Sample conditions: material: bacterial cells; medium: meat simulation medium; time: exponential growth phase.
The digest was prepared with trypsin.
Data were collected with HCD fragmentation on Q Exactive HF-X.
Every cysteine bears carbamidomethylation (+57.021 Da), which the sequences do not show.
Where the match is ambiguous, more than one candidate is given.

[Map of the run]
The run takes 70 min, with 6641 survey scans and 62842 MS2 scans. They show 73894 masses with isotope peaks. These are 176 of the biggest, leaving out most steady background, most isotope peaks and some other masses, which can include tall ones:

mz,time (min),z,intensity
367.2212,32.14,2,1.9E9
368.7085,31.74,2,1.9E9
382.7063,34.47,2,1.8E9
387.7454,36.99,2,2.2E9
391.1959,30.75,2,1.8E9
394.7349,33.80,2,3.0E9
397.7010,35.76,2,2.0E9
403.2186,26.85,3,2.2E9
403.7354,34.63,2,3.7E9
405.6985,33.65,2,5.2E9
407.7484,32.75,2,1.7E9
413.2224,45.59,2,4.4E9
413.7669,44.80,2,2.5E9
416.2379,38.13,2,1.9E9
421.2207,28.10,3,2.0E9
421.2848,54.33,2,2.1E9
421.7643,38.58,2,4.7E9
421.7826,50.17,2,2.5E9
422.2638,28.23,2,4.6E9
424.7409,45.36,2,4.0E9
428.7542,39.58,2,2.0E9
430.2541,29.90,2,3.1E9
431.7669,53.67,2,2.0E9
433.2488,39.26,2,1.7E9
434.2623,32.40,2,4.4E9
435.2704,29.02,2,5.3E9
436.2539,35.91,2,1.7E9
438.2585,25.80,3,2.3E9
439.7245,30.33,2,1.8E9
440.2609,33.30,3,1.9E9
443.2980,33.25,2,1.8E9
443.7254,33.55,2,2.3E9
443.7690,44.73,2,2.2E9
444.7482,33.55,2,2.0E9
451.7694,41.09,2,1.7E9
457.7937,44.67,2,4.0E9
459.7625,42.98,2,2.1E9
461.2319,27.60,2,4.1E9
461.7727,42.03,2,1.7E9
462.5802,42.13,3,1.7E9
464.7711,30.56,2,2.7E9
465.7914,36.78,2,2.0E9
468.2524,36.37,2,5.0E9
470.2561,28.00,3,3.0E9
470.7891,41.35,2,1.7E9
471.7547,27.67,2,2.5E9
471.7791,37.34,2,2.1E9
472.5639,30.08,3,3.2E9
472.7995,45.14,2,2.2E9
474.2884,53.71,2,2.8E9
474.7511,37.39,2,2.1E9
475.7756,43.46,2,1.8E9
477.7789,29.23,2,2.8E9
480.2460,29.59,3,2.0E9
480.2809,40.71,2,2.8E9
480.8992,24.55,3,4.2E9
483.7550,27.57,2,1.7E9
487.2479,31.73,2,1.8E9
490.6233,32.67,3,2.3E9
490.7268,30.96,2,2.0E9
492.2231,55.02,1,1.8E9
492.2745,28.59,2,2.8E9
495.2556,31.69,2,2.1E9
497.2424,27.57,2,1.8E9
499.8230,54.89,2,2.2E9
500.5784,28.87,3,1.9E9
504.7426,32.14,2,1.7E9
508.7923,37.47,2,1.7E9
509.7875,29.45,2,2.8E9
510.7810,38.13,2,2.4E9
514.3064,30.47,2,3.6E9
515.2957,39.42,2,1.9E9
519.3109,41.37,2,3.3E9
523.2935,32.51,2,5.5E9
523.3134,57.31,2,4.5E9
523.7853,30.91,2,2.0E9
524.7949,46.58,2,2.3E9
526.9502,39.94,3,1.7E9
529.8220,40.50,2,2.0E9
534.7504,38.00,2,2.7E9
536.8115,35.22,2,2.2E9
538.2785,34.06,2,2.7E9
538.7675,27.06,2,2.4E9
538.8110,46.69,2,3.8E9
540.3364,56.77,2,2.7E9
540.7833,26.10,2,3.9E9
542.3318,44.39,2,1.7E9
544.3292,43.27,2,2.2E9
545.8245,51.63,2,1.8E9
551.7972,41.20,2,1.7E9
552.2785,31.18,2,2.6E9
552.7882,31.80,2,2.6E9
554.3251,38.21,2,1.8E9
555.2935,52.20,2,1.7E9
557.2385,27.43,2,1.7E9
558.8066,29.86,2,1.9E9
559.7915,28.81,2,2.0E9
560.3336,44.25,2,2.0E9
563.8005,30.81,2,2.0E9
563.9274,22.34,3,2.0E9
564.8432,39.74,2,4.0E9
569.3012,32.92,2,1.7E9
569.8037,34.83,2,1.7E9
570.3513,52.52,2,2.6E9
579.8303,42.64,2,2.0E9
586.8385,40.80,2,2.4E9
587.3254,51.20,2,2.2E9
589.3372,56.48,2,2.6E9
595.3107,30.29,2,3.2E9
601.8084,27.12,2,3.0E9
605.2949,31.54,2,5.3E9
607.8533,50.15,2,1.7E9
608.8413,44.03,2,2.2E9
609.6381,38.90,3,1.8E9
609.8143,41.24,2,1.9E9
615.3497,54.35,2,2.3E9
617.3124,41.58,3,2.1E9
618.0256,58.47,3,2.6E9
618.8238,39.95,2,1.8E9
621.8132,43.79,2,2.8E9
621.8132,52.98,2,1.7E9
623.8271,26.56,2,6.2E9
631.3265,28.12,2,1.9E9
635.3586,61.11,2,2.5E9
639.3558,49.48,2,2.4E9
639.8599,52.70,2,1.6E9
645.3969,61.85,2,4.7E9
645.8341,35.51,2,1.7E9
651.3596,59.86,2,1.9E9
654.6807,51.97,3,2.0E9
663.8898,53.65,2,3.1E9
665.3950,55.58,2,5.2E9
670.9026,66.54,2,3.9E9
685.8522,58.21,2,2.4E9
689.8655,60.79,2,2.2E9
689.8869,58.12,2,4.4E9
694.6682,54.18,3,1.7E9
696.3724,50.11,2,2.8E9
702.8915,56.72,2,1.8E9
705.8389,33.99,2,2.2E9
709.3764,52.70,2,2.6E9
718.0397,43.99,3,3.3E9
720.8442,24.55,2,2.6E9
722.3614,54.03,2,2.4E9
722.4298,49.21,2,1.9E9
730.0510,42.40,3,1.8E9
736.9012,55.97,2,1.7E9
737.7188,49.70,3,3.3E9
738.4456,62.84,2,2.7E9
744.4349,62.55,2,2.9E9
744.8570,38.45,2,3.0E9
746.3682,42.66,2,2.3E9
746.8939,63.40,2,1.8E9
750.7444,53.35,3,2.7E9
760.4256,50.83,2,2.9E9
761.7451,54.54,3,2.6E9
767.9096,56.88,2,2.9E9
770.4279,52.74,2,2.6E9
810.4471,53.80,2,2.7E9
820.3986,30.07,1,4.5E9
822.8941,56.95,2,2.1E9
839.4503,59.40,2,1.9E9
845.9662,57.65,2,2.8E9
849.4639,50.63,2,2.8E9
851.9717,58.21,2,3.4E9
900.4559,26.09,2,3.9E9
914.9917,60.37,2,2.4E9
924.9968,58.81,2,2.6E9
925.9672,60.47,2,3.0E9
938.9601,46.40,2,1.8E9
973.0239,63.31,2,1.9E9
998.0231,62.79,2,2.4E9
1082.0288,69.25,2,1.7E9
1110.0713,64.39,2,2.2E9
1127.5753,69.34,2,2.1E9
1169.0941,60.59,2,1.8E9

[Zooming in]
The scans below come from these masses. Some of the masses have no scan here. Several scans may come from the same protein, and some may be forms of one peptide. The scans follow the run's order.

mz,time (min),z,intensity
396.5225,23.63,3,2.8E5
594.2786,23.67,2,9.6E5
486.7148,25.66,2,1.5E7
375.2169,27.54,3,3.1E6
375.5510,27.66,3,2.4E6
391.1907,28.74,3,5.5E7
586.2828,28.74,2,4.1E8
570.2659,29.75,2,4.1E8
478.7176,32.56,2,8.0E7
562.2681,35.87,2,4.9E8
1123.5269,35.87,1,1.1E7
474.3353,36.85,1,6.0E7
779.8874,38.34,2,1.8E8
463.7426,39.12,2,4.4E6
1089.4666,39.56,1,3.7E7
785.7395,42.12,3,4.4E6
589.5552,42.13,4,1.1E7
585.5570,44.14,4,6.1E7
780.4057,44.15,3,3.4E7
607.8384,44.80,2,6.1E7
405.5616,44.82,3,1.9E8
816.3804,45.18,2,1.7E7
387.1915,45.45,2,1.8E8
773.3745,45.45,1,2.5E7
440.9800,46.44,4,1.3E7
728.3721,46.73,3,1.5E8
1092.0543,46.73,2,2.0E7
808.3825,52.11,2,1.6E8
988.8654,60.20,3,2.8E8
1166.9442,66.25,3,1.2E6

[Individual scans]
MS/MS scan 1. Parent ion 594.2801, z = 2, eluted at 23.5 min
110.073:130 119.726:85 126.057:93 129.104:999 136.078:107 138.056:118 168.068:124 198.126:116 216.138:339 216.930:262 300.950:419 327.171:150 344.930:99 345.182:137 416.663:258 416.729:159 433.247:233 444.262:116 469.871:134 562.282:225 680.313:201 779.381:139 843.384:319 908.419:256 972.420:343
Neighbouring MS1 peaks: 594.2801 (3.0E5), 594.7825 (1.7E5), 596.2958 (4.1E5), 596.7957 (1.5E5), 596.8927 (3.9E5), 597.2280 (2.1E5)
Ion assignments: 680.31 = y6+; 972.42 = y8+ +EY; 216.14 = b2+ +SK; 345.18 = b3+ +E; 198.13 = b2-H2O+; 327.17 = b3-H2O+; 136.08 = immonium Y
Peptide matches:
#1 SKEYGDM[+15.9949]SVR	90%
Source protein: Cell shape-determining protein MreB (mreB, A0AAW9JX55)

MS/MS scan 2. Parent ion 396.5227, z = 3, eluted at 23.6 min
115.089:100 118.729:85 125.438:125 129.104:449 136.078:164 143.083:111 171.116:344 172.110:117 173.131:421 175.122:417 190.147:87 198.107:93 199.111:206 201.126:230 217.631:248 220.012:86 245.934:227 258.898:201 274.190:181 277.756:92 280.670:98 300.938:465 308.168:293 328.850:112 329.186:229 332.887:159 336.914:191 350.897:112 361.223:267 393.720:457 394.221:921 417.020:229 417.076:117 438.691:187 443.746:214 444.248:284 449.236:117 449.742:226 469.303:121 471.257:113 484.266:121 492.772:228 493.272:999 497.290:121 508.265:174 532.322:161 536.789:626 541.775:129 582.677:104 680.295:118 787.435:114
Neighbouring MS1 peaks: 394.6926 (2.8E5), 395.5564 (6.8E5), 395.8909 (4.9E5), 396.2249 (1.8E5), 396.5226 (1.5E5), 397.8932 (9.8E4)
Ion assignments: 175.12 = y1+ +R; 274.19 = y2+ +V; 361.22 = y3+ +S; 508.27 = y4+ +M[+15.9949]; 680.30 = b6+; 172.11 = y3-H2O++; 199.11 = b2-NH3+; 136.08 = immonium Y
Peptide matches:
#1 SKEYGDM[+15.9949]SVR	90%
Source protein: Cell shape-determining protein MreB (mreB, A0AAW9JX55)

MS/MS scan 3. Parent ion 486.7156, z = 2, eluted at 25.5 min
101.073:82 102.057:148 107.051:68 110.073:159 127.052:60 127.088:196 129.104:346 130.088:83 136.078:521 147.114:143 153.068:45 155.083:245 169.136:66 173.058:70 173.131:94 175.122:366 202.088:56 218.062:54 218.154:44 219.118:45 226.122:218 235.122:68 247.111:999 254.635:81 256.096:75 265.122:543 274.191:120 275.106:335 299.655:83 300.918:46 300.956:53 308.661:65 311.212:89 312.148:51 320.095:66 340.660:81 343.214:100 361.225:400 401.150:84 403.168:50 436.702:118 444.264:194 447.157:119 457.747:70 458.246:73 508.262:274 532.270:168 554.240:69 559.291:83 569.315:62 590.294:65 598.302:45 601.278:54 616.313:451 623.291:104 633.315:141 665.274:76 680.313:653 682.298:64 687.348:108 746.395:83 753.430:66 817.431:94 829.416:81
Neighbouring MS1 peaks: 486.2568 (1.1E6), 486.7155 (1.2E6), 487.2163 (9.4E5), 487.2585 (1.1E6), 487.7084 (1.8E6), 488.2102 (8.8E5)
Relative to scan 2, the neutral mass is about 215.13 Da lighter. Recurring here: scan 2's y1+, y2+, y3+ and y4+.
Ion assignments: 175.12 = y1+ +R; 274.19 = y2+ +V; 361.23 = y3+ +S; 508.26 = y4+ +M[+15.9949]; 254.64 = y4++; 623.29 = y5+ +D; 312.15 = y5++; 680.31 = y6+ +G; 340.66 = y6++; 343.21 = y3-H2O+; 444.26 = y4-CH4SO+; 559.29 = y5-CH4SO+; 616.31 = y6-CH4SO+; 308.66 = y6-CH4SO++; 275.11 = b2-H2O+; 447.16 = b4-H2O+; 102.06 = a1+; 265.12 = a2+; 320.10 = internal GDM[+15.9949]; 136.08 = immonium Y
Peptide matches:
#1 EYGDM[+15.9949]SVR	99%
Source protein: Cell shape-determining protein MreB (mreB, A0AAW9JX55)

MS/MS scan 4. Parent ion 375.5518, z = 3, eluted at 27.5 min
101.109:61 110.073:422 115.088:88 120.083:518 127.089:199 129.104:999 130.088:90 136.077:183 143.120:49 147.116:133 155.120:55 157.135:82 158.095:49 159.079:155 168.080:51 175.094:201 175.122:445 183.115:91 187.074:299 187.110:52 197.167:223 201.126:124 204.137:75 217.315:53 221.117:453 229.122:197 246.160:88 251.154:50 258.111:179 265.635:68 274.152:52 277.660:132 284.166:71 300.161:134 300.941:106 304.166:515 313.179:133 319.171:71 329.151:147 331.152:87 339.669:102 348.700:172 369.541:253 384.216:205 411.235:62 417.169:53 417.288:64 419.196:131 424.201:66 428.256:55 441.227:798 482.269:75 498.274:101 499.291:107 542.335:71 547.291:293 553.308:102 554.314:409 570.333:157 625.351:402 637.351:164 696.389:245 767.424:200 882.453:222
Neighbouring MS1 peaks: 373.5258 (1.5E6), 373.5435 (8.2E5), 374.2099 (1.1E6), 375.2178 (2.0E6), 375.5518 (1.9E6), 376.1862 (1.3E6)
Ion assignments: 175.12 = y1+ +R; 304.17 = y2+ +E; 441.23 = y3+ +H; 221.12 = y3++; 554.31 = y4+ +L; 277.66 = y4++; 625.35 = y5+ +A; 313.18 = y5++; 696.39 = y6+ +A; 348.70 = y6++; 767.42 = y7+ +A; 384.22 = y7++; 882.45 = y8+ +D; 498.27 = y9++ +I; 428.26 = b4+; 499.29 = b5+ +A; 570.33 = b6+ +A; 158.10 = y1-NH3+; 424.20 = y3-NH3+; 482.27 = b5-NH3+; 553.31 = b6-NH3+; 101.11 = a1+; 542.34 = a6+; 369.54 = prec-NH3+++; 159.08 = internal DA-CO; 187.07 = internal DA; 201.13 = internal ID-CO; 229.12 = internal ID; 251.15 = internal LH; 258.11 = internal DAA; 300.16 = internal IDA; 329.15 = internal DAAA; 110.07 = immonium H
Peptide matches:
#1 KIDAAALHER selected as M+1	99%
Source protein: DUF92 domain-containing protein (RAK27_01540, A0AAW9K1P5)

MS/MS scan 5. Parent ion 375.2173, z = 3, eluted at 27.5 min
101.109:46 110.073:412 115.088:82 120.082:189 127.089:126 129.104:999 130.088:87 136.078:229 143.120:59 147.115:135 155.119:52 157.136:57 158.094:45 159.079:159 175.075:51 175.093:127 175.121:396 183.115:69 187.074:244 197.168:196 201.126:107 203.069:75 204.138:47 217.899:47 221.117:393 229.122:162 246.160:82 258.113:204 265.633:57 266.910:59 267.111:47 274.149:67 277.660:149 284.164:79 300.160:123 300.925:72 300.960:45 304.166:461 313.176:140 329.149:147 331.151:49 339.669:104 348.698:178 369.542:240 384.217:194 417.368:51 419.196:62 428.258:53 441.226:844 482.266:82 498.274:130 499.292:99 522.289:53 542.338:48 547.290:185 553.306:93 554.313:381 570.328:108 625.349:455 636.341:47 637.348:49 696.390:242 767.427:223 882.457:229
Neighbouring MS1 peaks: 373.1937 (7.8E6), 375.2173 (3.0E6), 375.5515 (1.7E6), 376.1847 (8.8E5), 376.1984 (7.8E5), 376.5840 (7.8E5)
Ion assignments: 175.12 = y1+ +R; 304.17 = y2+ +E; 441.23 = y3+ +H; 221.12 = y3++; 554.31 = y4+ +L; 277.66 = y4++; 625.35 = y5+ +A; 313.18 = y5++; 696.39 = y6+ +A; 348.70 = y6++; 767.43 = y7+ +A; 384.22 = y7++; 882.46 = y8+ +D; 498.27 = y9++ +I; 428.26 = b4+; 499.29 = b5+ +A; 570.33 = b6+ +A; 158.09 = y1-NH3+; 482.27 = b5-NH3+; 553.31 = b6-NH3+; 101.11 = a1+; 542.34 = a6+; 369.54 = prec-NH3+++; 159.08 = internal DA-CO; 187.07 = internal DA; 201.13 = internal ID-CO; 229.12 = internal ID; 258.11 = internal DAA; 267.11 = internal HE; 300.16 = internal IDA; 329.15 = internal DAAA; 110.07 = immonium H
Peptide matches:
#1 KIDAAALHER	99%
Source protein: DUF92 domain-containing protein (RAK27_01540, A0AAW9K1P5)

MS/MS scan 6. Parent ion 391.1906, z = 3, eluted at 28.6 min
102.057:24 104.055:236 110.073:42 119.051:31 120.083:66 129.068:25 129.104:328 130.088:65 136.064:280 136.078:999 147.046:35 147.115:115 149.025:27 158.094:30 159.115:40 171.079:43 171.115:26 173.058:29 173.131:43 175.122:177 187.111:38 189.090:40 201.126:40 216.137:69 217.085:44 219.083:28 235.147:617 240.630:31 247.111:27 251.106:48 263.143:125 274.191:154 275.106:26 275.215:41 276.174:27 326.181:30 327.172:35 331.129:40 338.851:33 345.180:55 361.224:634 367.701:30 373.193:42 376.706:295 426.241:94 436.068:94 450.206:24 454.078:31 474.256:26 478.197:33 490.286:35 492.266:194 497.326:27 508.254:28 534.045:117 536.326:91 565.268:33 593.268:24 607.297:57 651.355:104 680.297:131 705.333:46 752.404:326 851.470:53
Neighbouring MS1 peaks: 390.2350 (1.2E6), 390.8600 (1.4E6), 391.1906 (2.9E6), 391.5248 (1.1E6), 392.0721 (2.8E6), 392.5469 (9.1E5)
Compared with scan 2, this peptide measures about 16.00 Da lighter. Recurring here: that scan's b6+, y1+, y2+ and y3+. Moved by the same mass: scan 2's y4+ to 492.27.
Ion assignments: 175.12 = y1+ +R; 274.19 = y2+ +V; 361.22 = y3+ +S; 492.27 = y4+ +M; 607.30 = y5+ +D; 216.14 = b2+ +SK; 345.18 = b3+ +E; 565.27 = b5+ +YG; 680.30 = b6+ +D; 158.09 = y1-NH3+; 474.26 = y4-H2O+; 327.17 = b3-H2O+; 159.12 = internal SV-CO; 173.06 = internal GD; 187.11 = internal SV; 219.08 = internal MS; 102.06 = immonium E; 104.06 = immonium M; 136.08 = immonium Y
Peptide matches:
#1 SKEYGDMSVR	99%
Source protein: Cell shape-determining protein MreB (mreB, A0AAW9JX55)

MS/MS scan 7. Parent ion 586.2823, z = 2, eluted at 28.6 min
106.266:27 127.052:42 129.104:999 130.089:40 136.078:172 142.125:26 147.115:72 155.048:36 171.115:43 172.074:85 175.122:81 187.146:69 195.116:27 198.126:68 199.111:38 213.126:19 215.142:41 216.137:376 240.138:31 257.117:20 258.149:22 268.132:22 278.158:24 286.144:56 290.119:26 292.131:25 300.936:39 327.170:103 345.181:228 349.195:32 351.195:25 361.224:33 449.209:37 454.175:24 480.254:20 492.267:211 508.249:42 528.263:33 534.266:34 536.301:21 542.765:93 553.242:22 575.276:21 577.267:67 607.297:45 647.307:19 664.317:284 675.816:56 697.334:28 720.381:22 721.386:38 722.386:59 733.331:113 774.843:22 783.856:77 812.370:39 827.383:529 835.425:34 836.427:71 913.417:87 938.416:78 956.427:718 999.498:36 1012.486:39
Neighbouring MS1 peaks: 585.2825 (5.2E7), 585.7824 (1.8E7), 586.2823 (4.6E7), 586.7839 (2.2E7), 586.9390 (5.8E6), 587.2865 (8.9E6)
Same neutral mass as scan 6, at another charge and at about the same time. Shared peaks include scan 6's b2+, b3+, y1+, y3+, y4+ and y5+.
Ion assignments: 175.12 = y1+ +R; 361.22 = y3+ +SV; 492.27 = y4+ +M; 607.30 = y5+ +D; 664.32 = y6+ +G; 827.38 = y7+ +Y; 956.43 = y8+ +E; 542.77 = y9++ +K; 216.14 = b2+ +SK; 345.18 = b3+ +E; 508.25 = b4+ +Y; 938.42 = y8-H2O+; 198.13 = b2-H2O+; 199.11 = b2-NH3+; 327.17 = b3-H2O+; 480.25 = a4+; 240.14 = internal KE-H2O; 258.15 = internal KE; 136.08 = immonium Y
Peptide matches:
#1 SKEYGDMSVR	99%
Source protein: Cell shape-determining protein MreB (mreB, A0AAW9JX55)

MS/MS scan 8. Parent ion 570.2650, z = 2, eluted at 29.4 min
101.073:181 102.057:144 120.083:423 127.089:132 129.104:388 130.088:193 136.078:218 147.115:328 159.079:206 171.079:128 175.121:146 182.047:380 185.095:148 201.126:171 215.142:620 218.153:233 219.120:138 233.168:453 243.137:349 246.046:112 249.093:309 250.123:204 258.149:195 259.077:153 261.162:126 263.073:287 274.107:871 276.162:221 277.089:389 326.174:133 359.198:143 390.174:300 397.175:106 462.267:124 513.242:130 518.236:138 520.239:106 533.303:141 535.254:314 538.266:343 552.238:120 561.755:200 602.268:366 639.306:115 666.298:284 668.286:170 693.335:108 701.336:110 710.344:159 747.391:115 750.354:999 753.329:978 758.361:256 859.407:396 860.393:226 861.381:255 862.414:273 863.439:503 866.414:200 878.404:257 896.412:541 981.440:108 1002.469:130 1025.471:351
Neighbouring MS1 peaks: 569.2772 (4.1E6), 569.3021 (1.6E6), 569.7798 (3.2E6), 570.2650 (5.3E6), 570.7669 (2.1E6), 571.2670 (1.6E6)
Ion assignments: 147.12 = y1+ +K; 276.16 = y2+ +E; 462.27 = y4+ +SV; 533.30 = y5+ +A; 693.34 = y6+ +C; 750.35 = y7+ +G; 863.44 = y8+ +I; 277.09 = b2+ +M[+15.9949]E; 390.17 = b3+ +I; 129.10 = y1-H2O+; 130.09 = y1-NH3+; 258.15 = y2-H2O+; 259.08 = b2-H2O+; 326.17 = b3-CH4SO+; 249.09 = a2+; 538.27 = prec-CH4SO++; 561.76 = prec-NH3++; 102.06 = immonium E
Peptide matches:
#1 M[+15.9949]EIGCASVEK	99%
Source protein: Cell shape-determining protein MreB (mreB, A0AAW9JX55)

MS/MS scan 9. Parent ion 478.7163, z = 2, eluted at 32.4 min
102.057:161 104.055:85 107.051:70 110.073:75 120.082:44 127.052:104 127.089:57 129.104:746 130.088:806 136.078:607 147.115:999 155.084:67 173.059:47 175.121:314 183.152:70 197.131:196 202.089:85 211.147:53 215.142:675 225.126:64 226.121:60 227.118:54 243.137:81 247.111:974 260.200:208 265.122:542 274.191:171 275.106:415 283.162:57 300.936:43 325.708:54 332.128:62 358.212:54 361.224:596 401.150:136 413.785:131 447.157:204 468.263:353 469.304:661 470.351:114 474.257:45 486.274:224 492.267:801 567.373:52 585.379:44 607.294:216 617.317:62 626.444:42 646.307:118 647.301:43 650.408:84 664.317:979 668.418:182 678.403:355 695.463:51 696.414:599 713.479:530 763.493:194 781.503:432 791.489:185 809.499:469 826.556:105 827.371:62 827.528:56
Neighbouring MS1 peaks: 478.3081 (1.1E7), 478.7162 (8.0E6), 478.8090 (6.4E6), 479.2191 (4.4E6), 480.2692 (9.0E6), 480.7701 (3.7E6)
Compared with scan 3, the neutral mass is about 16.00 Da lighter. Recurring here: that scan's y1+, y2+ and y3+. Shifted by that mass: that scan's y4+ to 492.27, y5+ to 607.29, y6+ to 664.32.
Ion assignments: 175.12 = y1+ +R; 274.19 = y2+ +V; 361.22 = y3+ +S; 492.27 = y4+ +M; 607.29 = y5+ +D; 664.32 = y6+ +G; 474.26 = y4-H2O+; 646.31 = y6-H2O+; 275.11 = b2-H2O+; 332.13 = b3-H2O+; 447.16 = b4-H2O+; 102.06 = a1+; 265.12 = a2+; 104.06 = immonium M; 136.08 = immonium Y
Peptide matches:
#1 EYGDMSVR	99%
Source protein: Cell shape-determining protein MreB (mreB, A0AAW9JX55)

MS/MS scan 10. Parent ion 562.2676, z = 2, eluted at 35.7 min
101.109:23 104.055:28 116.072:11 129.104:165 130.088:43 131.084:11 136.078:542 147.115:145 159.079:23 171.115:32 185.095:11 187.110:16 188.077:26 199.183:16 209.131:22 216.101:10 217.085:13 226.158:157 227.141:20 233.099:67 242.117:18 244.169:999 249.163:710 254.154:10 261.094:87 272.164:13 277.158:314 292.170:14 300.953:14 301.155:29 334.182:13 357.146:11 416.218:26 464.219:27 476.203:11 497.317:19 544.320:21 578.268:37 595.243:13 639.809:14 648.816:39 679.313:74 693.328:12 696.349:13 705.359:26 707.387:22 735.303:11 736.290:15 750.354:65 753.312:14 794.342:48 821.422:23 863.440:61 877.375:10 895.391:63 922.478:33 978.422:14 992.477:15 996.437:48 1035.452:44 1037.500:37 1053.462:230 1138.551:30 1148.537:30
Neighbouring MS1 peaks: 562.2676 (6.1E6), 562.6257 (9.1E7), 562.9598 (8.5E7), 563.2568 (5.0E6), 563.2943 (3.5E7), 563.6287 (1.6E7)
Against scan 8, the neutral mass is about 15.99 Da lighter. The peaks in common include that scan's y1+, y6+, y7+ and y8+. Shifted by that mass: scan 8's b2+ to 261.09.
Ion assignments: 147.12 = y1+ +K; 693.33 = y6+; 750.35 = y7+ +G; 863.44 = y8+ +I; 992.48 = y9+ +E; 261.09 = b2+ +ME; 129.10 = y1-H2O+; 130.09 = y1-NH3+; 233.10 = a2+; 101.11 = immonium K; 104.06 = immonium M
Peptide matches:
#1 MEIGCASVEK	90%
Source protein: Cell shape-determining protein MreB (mreB, A0AAW9JX55)

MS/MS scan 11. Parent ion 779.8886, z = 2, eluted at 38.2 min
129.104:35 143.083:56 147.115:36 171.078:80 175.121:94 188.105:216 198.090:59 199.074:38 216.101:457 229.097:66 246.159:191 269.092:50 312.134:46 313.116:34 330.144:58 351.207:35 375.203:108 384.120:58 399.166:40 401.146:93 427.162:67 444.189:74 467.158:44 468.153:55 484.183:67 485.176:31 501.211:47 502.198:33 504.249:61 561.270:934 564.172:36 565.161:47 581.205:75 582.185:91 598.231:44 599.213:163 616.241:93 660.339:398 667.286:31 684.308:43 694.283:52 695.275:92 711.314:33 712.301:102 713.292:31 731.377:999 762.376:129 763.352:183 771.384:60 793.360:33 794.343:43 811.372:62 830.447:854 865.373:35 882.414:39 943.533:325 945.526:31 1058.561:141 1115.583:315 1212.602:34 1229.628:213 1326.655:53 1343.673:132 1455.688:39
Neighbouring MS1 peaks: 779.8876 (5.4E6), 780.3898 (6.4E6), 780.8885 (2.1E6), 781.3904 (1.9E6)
Ion assignments: 175.12 = y1+ +R; 246.16 = y2+ +A; 375.20 = y3+ +E; 504.25 = y4+ +E; 561.27 = y5+ +G; 660.34 = y6+ +V; 731.38 = y7+ +A; 830.45 = y8+ +V; 943.53 = y9+ +I; 1058.56 = y10+ +D; 1115.58 = y11+ +G; 1229.63 = y12+ +N; 1343.67 = y13+ +N; 216.10 = b2+ +NT; 330.14 = b3+ +N; 444.19 = b4+ +N; 501.21 = b5+ +G; 616.24 = b6+ +D; 1212.60 = y12-NH3+; 1326.66 = y13-NH3+; 198.09 = b2-H2O+; 199.07 = b2-NH3+; 312.13 = b3-H2O+; 313.12 = b3-NH3+; 427.16 = b4-NH3+; 484.18 = b5-NH3+; 598.23 = b6-H2O+; 599.21 = b6-NH3+; 711.31 = b7-H2O+; 712.30 = b7-NH3+; 811.37 = b8-NH3+; 882.41 = b9-NH3+; 188.11 = a2+; 229.10 = internal NN; 401.15 = internal NNGD
Peptide matches:
#1 NTNNGDIVAVGEEAR	99%
Source protein: Cell shape-determining protein MreB (mreB, A0AAW9JX55)

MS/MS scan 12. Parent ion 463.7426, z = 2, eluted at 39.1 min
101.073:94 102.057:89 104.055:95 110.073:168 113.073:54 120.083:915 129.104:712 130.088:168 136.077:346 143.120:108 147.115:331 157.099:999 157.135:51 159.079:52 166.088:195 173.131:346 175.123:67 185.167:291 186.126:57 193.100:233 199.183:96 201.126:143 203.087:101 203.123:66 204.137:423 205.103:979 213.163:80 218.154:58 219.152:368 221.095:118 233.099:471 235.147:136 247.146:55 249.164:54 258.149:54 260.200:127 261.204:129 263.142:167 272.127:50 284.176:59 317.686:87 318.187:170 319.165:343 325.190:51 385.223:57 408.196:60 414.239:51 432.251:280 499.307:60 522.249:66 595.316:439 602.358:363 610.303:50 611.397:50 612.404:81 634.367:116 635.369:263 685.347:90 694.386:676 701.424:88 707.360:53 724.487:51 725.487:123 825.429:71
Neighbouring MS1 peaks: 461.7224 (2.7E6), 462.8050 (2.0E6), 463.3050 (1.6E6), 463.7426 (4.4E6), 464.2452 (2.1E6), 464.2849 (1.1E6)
Ion assignments: 147.12 = y1+ +K; 204.14 = y2+ +G; 319.17 = y3+ +D; 432.25 = y4+ +L; 595.32 = y5+ +Y; 694.39 = y6+ +V; 825.43 = y7+ +M; 233.10 = b2+ +TM; 129.10 = y1-H2O+; 130.09 = y1-NH3+; 186.13 = y2-H2O+; 414.24 = y4-H2O+; 205.10 = a2+; 104.06 = immonium M; 136.08 = immonium Y
Peptide matches:
#1 TMVYLDGK	99%
Source protein: Cell shape-determining protein MreB (mreB, A0AAW9JX55)

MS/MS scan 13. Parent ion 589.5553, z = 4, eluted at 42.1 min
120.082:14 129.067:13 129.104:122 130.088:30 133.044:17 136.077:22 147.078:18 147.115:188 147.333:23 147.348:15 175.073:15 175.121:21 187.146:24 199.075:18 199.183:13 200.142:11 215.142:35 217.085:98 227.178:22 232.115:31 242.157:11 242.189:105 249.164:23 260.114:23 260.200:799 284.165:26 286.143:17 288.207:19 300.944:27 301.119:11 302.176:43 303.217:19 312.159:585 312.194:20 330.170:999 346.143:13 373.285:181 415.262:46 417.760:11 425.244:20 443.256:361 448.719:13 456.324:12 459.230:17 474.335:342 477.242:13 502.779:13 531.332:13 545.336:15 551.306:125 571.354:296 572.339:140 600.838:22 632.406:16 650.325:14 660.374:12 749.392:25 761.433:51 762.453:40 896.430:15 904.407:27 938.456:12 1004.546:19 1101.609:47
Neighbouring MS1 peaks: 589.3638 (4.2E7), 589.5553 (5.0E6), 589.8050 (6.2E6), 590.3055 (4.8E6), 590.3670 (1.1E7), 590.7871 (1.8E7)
Ion assignments: 175.12 = y1+ +R; 303.22 = y2+ +K; 531.33 = y4+ +VE; 660.37 = y5+ +E; 761.43 = y6+ +T; 1004.55 = y9+ +SGV; 502.78 = y9++; 1101.61 = y10+ +P; 551.31 = y10++; 600.84 = y11++ +V; 175.07 = b2+ +SS; 650.33 = b6+; 749.39 = b7+ +V; 896.43 = b8+ +M[+15.9949]; 448.72 = b8++; 147.08 = a2+; 133.04 = immonium C(cam); 136.08 = immonium Y
Peptide matches:
#1 SSSKPYVM[+15.9949]VCVPSGVTEVEKR	90%
Source protein: Cell shape-determining protein MreB (mreB, A0AAW9JX55)

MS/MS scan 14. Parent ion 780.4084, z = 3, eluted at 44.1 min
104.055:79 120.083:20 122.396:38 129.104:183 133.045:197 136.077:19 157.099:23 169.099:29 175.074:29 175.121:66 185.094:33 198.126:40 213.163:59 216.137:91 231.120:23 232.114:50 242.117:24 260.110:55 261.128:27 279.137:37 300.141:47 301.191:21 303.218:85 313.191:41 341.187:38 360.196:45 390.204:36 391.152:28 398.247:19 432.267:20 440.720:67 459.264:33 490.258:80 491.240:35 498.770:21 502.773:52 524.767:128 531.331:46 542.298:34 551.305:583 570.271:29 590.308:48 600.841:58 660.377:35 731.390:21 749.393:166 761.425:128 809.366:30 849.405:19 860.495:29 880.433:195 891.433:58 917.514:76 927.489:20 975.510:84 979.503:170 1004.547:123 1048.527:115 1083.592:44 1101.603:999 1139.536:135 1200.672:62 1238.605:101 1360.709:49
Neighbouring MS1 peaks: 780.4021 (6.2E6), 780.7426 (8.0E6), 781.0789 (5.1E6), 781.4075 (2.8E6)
Compared with scan 13, this peptide measures about 15.99 Da lighter. Recurring here: that scan's y4+, y5+, y6+, y9+, y9++, y10+, y10++ and y11++. Moved by the same mass, divided by the ion's charge: scan 13's b8+ to 880.43, b8++ to 440.72.
Ion assignments: 175.12 = y1+ +R; 303.22 = y2+ +K; 531.33 = y4+ +VE; 660.38 = y5+ +E; 761.43 = y6+ +T; 860.50 = y7+ +V; 917.51 = y8+ +G; 459.26 = y8++; 1004.55 = y9+ +S; 502.77 = y9++; 1101.60 = y10+ +P; 551.31 = y10++; 1200.67 = y11+ +V; 600.84 = y11++; 1360.71 = y12+ +C; 975.51 = y17++; 175.07 = b2+ +SS; 390.20 = b4+ +SK; 749.39 = b7+ +PYV; 880.43 = b8+ +M; 440.72 = b8++; 979.50 = b9+ +V; 490.26 = b9++; 1139.54 = b10+ +C; 570.27 = b10++; 1238.61 = b11+ +V; 1083.59 = y10-H2O+; 542.30 = y10-H2O++; 129.10 = internal GV-CO; 157.10 = internal GV; 185.09 = internal PS; 198.13 = internal SK-H2O; 216.14 = internal SK; 231.12 = internal VM; 232.11 = internal VC-CO; 242.12 = internal PSG; 260.11 = internal VC; 261.13 = internal PY; 313.19 = internal SKP; 341.19 = internal VPSG; 360.20 = internal PYV; 391.15 = internal MVC; 491.24 = internal PYVM; 590.31 = internal PYVMV; 104.06 = immonium M; 133.05 = immonium C(cam); 136.08 = immonium Y
Peptide matches:
#1 SSSKPYVMVCVPSGVTEVEKR	99%
Source protein: Cell shape-determining protein MreB (mreB, A0AAW9JX55)

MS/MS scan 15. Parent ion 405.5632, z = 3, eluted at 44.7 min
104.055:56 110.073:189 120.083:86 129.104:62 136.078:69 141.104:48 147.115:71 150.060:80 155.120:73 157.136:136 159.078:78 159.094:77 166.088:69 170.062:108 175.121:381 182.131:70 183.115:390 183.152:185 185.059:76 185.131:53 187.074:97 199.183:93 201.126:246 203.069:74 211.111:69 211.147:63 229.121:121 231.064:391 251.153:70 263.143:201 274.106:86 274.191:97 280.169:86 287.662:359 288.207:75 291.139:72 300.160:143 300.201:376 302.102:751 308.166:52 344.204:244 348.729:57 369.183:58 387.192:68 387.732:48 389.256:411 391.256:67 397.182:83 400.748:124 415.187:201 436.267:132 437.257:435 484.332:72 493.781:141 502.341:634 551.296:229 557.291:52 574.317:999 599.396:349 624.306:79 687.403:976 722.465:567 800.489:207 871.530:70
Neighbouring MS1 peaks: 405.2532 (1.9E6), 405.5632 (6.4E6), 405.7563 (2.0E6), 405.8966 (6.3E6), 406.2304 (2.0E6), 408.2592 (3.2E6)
Ion assignments: 175.12 = y1+ +R; 274.19 = y2+ +V; 437.26 = y3+ +Y; 574.32 = y4+ +H; 287.66 = y4++; 687.40 = y5+ +I; 344.20 = y5++; 800.49 = y6+ +I; 400.75 = y6++; 871.53 = y7+ +A; 436.27 = y7++; 493.78 = y8++ +D; 551.30 = y9++ +D; 229.12 = b2+ +LD; 415.19 = b4+ +DA; 557.29 = y4-NH3+; 211.11 = b2-H2O+; 201.13 = a2+; 387.19 = a4+; 157.14 = internal AI-CO; 159.08 = internal DA-CO; 185.13 = internal AI; 187.07 = internal DA; 203.07 = internal DD-CO; 231.06 = internal DD; 251.15 = internal IH; 263.14 = internal YV; 300.16 = internal DAI; 302.10 = internal DDA; 110.07 = immonium H; 136.08 = immonium Y
Peptide matches:
#1 LDDAIIHYVR	99%
Source protein: Cell shape-determining protein MreB (mreB, A0AAW9JX55)

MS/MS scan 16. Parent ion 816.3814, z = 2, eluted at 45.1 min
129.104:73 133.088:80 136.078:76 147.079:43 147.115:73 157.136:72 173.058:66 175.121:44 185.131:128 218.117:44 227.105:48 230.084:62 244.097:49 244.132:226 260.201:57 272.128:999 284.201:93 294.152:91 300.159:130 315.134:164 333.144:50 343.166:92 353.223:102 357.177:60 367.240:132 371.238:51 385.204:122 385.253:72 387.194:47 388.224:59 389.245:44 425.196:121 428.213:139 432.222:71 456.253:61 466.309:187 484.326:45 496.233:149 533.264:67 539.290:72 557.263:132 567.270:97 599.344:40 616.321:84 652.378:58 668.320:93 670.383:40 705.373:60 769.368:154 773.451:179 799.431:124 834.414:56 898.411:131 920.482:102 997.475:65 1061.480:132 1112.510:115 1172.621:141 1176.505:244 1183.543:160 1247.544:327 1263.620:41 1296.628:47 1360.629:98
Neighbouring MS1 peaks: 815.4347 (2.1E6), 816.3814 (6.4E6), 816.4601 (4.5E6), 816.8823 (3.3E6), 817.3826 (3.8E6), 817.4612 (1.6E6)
Ion assignments: 147.12 = y1+ +K; 294.15 = y2+ +M[+15.9949]; 425.20 = y3+ +M; 496.23 = y4+ +A; 567.27 = y5+ +A; 668.32 = y6+ +T; 769.37 = y7+ +T; 898.41 = y8+ +E; 1061.48 = y9+ +Y; 1176.51 = y10+ +D; 1247.54 = y11+ +A; 1360.63 = y12+ +I; 173.06 = b2+ +DG; 272.13 = b3+ +V; 456.25 = b5+ +IA; 129.10 = y1-H2O+; 705.37 = y7-CH4SO+; 834.41 = y8-CH4SO+; 997.48 = y9-CH4SO+; 1112.51 = y10-CH4SO+; 1183.54 = y11-CH4SO+; 1296.63 = y12-CH4SO+; 244.13 = a3+; 157.14 = internal IA-CO; 185.13 = internal IA; 284.20 = internal VIA; 300.16 = internal IAD; 136.08 = immonium Y
Peptide matches:
#1 DGVIADYETTAAMM[+15.9949]K	95%
Source protein: Cell shape-determining protein MreB (mreB, A0AAW9JX55)

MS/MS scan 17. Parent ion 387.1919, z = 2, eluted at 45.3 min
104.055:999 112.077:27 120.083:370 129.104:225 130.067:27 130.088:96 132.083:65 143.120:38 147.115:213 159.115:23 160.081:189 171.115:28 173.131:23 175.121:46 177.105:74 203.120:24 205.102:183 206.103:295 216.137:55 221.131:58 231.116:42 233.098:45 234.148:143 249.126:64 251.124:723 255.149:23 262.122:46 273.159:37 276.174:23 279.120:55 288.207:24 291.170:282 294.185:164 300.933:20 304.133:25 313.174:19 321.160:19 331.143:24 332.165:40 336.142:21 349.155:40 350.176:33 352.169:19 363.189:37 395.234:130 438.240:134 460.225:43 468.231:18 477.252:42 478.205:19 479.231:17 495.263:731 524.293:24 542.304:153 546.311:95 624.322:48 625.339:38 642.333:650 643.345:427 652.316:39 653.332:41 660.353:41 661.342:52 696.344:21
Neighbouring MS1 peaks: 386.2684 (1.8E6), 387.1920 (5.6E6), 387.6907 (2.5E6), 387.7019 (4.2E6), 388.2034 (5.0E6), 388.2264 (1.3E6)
Ion assignments: 147.12 = y1+ +K; 234.15 = y2+ +S; 291.17 = y3+ +G; 438.24 = y4+ +F; 495.26 = y5+ +G; 642.33 = y6+ +F; 279.12 = b2+ +MF; 336.14 = b3+ +G; 129.10 = y1-H2O+; 130.09 = y1-NH3+; 216.14 = y2-H2O+; 273.16 = y3-H2O+; 477.25 = y5-H2O+; 624.32 = y6-H2O+; 251.12 = a2+; 177.11 = internal FG-CO; 205.10 = internal FG; 262.12 = internal GFG; 349.16 = internal GFGS; 352.17 = internal FGF; 104.06 = immonium M; 120.08 = immonium F
Peptide matches:
#1 MFGFGSK	99%
Source protein: Cell shape-determining protein MreB (mreB, A0AAW9JX55)

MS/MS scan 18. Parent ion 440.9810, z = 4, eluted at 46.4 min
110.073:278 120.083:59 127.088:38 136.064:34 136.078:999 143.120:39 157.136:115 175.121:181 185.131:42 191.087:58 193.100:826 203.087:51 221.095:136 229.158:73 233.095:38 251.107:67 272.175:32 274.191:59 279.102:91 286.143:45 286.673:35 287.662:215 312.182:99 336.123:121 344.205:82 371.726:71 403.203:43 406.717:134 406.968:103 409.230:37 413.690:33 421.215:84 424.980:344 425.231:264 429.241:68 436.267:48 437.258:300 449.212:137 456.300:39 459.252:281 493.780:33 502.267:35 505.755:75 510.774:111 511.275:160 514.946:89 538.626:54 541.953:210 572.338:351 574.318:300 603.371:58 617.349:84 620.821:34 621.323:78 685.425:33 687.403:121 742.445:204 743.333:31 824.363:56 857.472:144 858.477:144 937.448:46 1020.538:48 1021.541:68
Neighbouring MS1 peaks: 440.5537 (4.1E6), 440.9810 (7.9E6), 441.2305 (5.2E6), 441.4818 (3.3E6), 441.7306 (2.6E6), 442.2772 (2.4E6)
Compared with scan 15, the neutral mass is about 546.23 Da heavier. Shared peaks include that scan's y2+, y3+, y4+, y4++, y5+, y5++, y7++ and y8++.
Ion assignments: 175.12 = y1+ +R; 274.19 = y2+ +V; 437.26 = y3+ +Y; 574.32 = y4+ +H; 287.66 = y4++; 687.40 = y5+ +I; 344.21 = y5++; 436.27 = y7++ +AI; 493.78 = y8++ +D; 514.95 = y13+++; 538.63 = y14+++ +A; 191.09 = a2+; 424.98 = prec-CH4SO++++; 110.07 = immonium H; 136.08 = immonium Y; 425.23 = prec-CH4SO++++ isotope
Peptide matches:
#1 M[+15.9949]AGDRLDDAIIHYVR	99%
Source protein: Cell shape-determining protein MreB (mreB, A0AAW9JX55)

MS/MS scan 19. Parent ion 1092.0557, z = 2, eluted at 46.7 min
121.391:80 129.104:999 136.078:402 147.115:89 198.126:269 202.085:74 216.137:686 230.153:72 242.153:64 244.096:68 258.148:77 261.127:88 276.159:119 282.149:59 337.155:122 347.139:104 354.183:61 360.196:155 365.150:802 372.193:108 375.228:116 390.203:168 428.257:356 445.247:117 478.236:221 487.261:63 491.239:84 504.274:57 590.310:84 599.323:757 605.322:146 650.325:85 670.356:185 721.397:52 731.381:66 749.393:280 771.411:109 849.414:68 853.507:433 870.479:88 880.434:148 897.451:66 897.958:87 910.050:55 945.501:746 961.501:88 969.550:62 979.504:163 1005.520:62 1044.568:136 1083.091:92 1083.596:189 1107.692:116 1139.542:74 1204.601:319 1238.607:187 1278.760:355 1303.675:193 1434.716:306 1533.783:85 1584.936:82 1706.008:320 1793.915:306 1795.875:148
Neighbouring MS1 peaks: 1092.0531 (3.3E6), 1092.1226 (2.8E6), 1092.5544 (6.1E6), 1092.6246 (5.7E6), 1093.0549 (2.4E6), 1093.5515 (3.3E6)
Compared with scan 14, this peptide measures about 156.11 Da lighter. Shared peaks include that scan's b4+, b7+, b8+, b9+, b10+ and b11+. Shifted by that mass: that scan's y2+ to 147.12 (y1+ here), y4+ to 375.23 (y3+ here), y5+ to 504.27 (y4+ here), y6+ to 605.32 (y5+ here), y10+ to 945.50 (y9+ here).
Ion assignments: 147.12 = y1+ +K; 276.16 = y2+ +E; 375.23 = y3+ +V; 504.27 = y4+ +E; 605.32 = y5+ +T; 945.50 = y9+; 1044.57 = y10+ +V; 1204.60 = y11+ +C; 1303.68 = y12+ +V; 1434.72 = y13+ +M; 1533.78 = y14+ +V; 1793.92 = y16+ +PY; 897.45 = y16++; 961.50 = y17++ +K; 390.20 = b4+; 487.26 = b5+ +P; 650.33 = b6+ +Y; 749.39 = b7+ +V; 880.43 = b8+ +M; 979.50 = b9+ +V; 1139.54 = b10+ +C; 1238.61 = b11+ +V; 129.10 = y1-H2O+; 258.15 = y2-H2O+; 244.10 = b3-H2O+; 372.19 = b4-H2O+; 731.38 = b7-H2O+; 721.40 = a7+; 360.20 = internal PYV; 491.24 = internal PYVM; 590.31 = internal PYVMV; 136.08 = immonium Y; 897.96 = y16++ isotope
Peptide matches:
#1 SSSKPYVMVCVPSGVTEVEK	99%
Source protein: Cell shape-determining protein MreB (mreB, A0AAW9JX55)
Probably mixed in: NSYIPTTKPIVVVTAPGPGSGK (2+), giving 202.09 = b2+; 365.15 = b3+; 445.25 = y5+; 478.24 = b4+; 599.32 = y7+; 670.36 = y8+; 771.41 = y9+; 870.48 = y10+; 969.55 = y11+; 1278.76 = y14+; 1706.01 = y18+

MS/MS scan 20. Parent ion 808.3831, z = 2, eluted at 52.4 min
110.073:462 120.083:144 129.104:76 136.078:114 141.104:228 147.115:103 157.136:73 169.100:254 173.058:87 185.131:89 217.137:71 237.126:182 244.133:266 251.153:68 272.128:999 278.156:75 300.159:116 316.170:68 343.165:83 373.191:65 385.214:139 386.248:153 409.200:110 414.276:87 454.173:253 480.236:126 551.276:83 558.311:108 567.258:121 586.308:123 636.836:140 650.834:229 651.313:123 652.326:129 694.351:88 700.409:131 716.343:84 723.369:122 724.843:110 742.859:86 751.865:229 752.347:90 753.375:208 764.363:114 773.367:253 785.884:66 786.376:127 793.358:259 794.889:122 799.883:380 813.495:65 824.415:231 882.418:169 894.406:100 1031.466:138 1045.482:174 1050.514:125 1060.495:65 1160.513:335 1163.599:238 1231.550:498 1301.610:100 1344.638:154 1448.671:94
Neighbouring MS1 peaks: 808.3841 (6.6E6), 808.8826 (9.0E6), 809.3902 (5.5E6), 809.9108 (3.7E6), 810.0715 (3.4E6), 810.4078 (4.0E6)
Against scan 16, this peptide measures about 16.00 Da lighter. Recurring here: scan 16's b2+, b3+ and y1+. Shifted by that mass: scan 16's y2+ to 278.16, y3+ to 409.20, y4+ to 480.24, y5+ to 551.28, y6+ to 652.33.
Ion assignments: 147.12 = y1+ +K; 278.16 = y2+ +M; 409.20 = y3+ +M; 480.24 = y4+ +A; 551.28 = y5+ +A; 652.33 = y6+ +T; 753.38 = y7+ +T; 882.42 = y8+ +E; 1045.48 = y9+ +Y; 1160.51 = y10+ +D; 1231.55 = y11+ +A; 1344.64 = y12+ +I; 173.06 = b2+ +DG; 272.13 = b3+ +V; 385.21 = b4+ +I; 129.10 = y1-H2O+; 244.13 = a3+; 300.16 = internal IAD; 136.08 = immonium Y
Peptide matches:
#1 DGVIADYETTAAMMK	99%
Source protein: Cell shape-determining protein MreB (mreB, A0AAW9JX55)

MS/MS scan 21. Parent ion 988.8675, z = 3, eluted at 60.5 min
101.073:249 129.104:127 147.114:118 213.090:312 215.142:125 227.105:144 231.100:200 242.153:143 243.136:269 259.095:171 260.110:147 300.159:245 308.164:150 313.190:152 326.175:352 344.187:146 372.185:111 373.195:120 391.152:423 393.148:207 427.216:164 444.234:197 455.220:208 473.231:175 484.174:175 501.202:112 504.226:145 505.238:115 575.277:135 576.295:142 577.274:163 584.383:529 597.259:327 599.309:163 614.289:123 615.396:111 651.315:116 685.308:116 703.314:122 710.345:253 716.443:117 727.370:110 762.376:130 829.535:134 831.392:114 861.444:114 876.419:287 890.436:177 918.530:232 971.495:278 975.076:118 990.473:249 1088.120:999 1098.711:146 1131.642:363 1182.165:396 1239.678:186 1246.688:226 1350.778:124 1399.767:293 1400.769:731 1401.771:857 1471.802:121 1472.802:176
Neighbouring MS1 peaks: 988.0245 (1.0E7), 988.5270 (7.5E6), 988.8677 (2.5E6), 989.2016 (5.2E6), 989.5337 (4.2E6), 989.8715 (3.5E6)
Ion assignments: 147.11 = y1+ +K; 615.40 = y7+; 716.44 = y8+ +T; 829.54 = y9+ +L; 1098.71 = y12+ +GIV; 1350.78 = y14+ +DH; 918.53 = y19++; 975.08 = y20++ +I; 1088.12 = y22++ +PE; 1131.64 = y23++ +S; 1182.17 = y24++ +T; 1246.69 = y25++ +E; 231.10 = b2+ +ET; 344.19 = b3+ +L; 473.23 = b4+ +E; 703.31 = b6+ +ET; 129.10 = y1-H2O+; 213.09 = b2-H2O+; 326.18 = b3-H2O+; 455.22 = b4-H2O+; 685.31 = b6-H2O+; 242.15 = internal GAL; 372.19 = internal LEE
Peptide matches:
#1 ETLEETSPEISADVIDHGIVLTGGGALLK	90%
Source protein: Cell shape-determining protein MreB (mreB, A0AAW9JX55)

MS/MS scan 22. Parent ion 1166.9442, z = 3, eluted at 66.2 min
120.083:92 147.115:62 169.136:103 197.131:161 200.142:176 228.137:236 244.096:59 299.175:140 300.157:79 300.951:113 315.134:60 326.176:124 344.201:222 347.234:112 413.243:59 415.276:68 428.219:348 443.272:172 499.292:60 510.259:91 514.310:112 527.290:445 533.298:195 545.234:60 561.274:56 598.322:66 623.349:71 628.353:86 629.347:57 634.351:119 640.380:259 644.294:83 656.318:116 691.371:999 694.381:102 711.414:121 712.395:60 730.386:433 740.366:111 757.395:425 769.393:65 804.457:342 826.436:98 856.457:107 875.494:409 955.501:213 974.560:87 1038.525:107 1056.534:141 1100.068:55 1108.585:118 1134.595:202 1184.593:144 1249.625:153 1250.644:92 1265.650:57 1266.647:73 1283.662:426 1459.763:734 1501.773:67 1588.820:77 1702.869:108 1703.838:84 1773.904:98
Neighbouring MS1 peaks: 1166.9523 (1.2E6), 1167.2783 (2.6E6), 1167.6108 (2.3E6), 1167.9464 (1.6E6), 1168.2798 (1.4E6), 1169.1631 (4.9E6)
Ion assignments: 147.12 = y1+ +K; 347.23 = y3+ +SL; 533.30 = y5+ +GE; 634.35 = y6+ +T; 691.37 = y7+ +G; 804.46 = y8+ +I; 875.49 = y9+ +A; 974.56 = y10+ +V; 1134.60 = y11+ +C; 1249.63 = y12+ +D; 1459.76 = y14+ +PL; 730.39 = y14++; 1588.82 = y15+ +E; 1702.87 = y16+ +N; 1773.90 = y17+ +A; 1108.59 = y21++; 228.14 = b2+ +NI; 299.18 = b3+ +A; 428.22 = b4+ +E; 527.29 = b5+ +V; 640.38 = b6+ +I; 711.41 = b7+ +A; 826.44 = b8+ +D; 1056.53 = b10+ +ET; 1184.59 = b11+ +Q; 1283.66 = b12+ +V; 1100.07 = y21-NH3++; 510.26 = b5-NH3+; 623.35 = b6-NH3+; 694.38 = b7-NH3+; 1038.53 = b10-H2O+; 1265.65 = b12-H2O+; 1266.65 = b12-NH3+; 200.14 = a2+; 499.29 = a5+; 169.14 = internal VP-CO; 197.13 = internal VP; 244.10 = internal NE; 300.16 = internal AEV; 315.13 = internal ANE; 326.18 = internal PLD; 344.20 = internal PVF; 413.24 = internal IAEV; 443.27 = internal VPVF; 514.31 = internal PVFVA; 628.35 = internal PVFVAN; 656.32 = internal PLDCVA; 120.08 = immonium F
Peptide matches:
#1 NIAEVIADETQVPVFVANEPLDCVAIGTGESLK	99%
Source protein: Cell shape-determining protein MreB (mreB, A0AAW9JX55)

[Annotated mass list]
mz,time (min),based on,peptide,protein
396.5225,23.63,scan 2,SKEYGDM[+15.9949]SVR,mreB
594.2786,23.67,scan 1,SKEYGDM[+15.9949]SVR,mreB
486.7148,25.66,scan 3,EYGDM[+15.9949]SVR,mreB
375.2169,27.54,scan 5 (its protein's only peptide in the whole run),KIDAAALHER,DUF92 domain-containing protein (A0AAW9K1P5) (rests on one peptide)
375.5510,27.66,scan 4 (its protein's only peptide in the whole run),KIDAAALHER selected as M+1,DUF92 domain-containing protein (A0AAW9K1P5) (rests on one peptide)
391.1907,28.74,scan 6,SKEYGDMSVR,mreB
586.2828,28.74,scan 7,SKEYGDMSVR,mreB
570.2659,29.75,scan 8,M[+15.9949]EIGCASVEK,mreB
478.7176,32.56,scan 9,EYGDMSVR,mreB
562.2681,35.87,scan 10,MEIGCASVEK,mreB
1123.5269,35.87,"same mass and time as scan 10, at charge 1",MEIGCASVEK,mreB
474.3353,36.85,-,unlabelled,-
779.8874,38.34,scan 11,NTNNGDIVAVGEEAR,mreB
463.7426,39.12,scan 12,TMVYLDGK,mreB
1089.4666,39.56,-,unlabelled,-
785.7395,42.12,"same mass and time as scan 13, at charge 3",SSSKPYVM[+15.9949]VCVPSGVTEVEKR,mreB
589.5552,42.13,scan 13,SSSKPYVM[+15.9949]VCVPSGVTEVEKR,mreB
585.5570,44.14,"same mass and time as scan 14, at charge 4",SSSKPYVMVCVPSGVTEVEKR,mreB
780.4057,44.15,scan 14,SSSKPYVMVCVPSGVTEVEKR,mreB
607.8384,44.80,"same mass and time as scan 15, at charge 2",LDDAIIHYVR,mreB
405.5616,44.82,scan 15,LDDAIIHYVR,mreB
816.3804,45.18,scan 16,DGVIADYETTAAMM[+15.9949]K,mreB
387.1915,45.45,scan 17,MFGFGSK,mreB
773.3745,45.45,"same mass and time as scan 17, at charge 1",MFGFGSK,mreB
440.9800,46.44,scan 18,M[+15.9949]AGDRLDDAIIHYVR,mreB
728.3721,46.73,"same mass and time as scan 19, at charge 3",SSSKPYVMVCVPSGVTEVEK,mreB
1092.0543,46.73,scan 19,SSSKPYVMVCVPSGVTEVEK,mreB
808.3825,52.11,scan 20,DGVIADYETTAAMMK,mreB
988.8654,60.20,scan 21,ETLEETSPEISADVIDHGIVLTGGGALLK,mreB
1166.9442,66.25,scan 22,NIAEVIADETQVPVFVANEPLDCVAIGTGESLK,mreB

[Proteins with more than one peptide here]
- Scans 1, 2, 3, 6, 7, 8, 9, 10, 11, 12, 13, 14, 15, 16, 17, 18, 19, 20, 21 and 22: 13 peptides of Cell shape-determining protein MreB (mreB, A0AAW9JX55). These scans cover residues 1-7, 18-25, 38-52, 70-84, 94-114, 179-193, 210-229 and 265-326 of its 337 residues.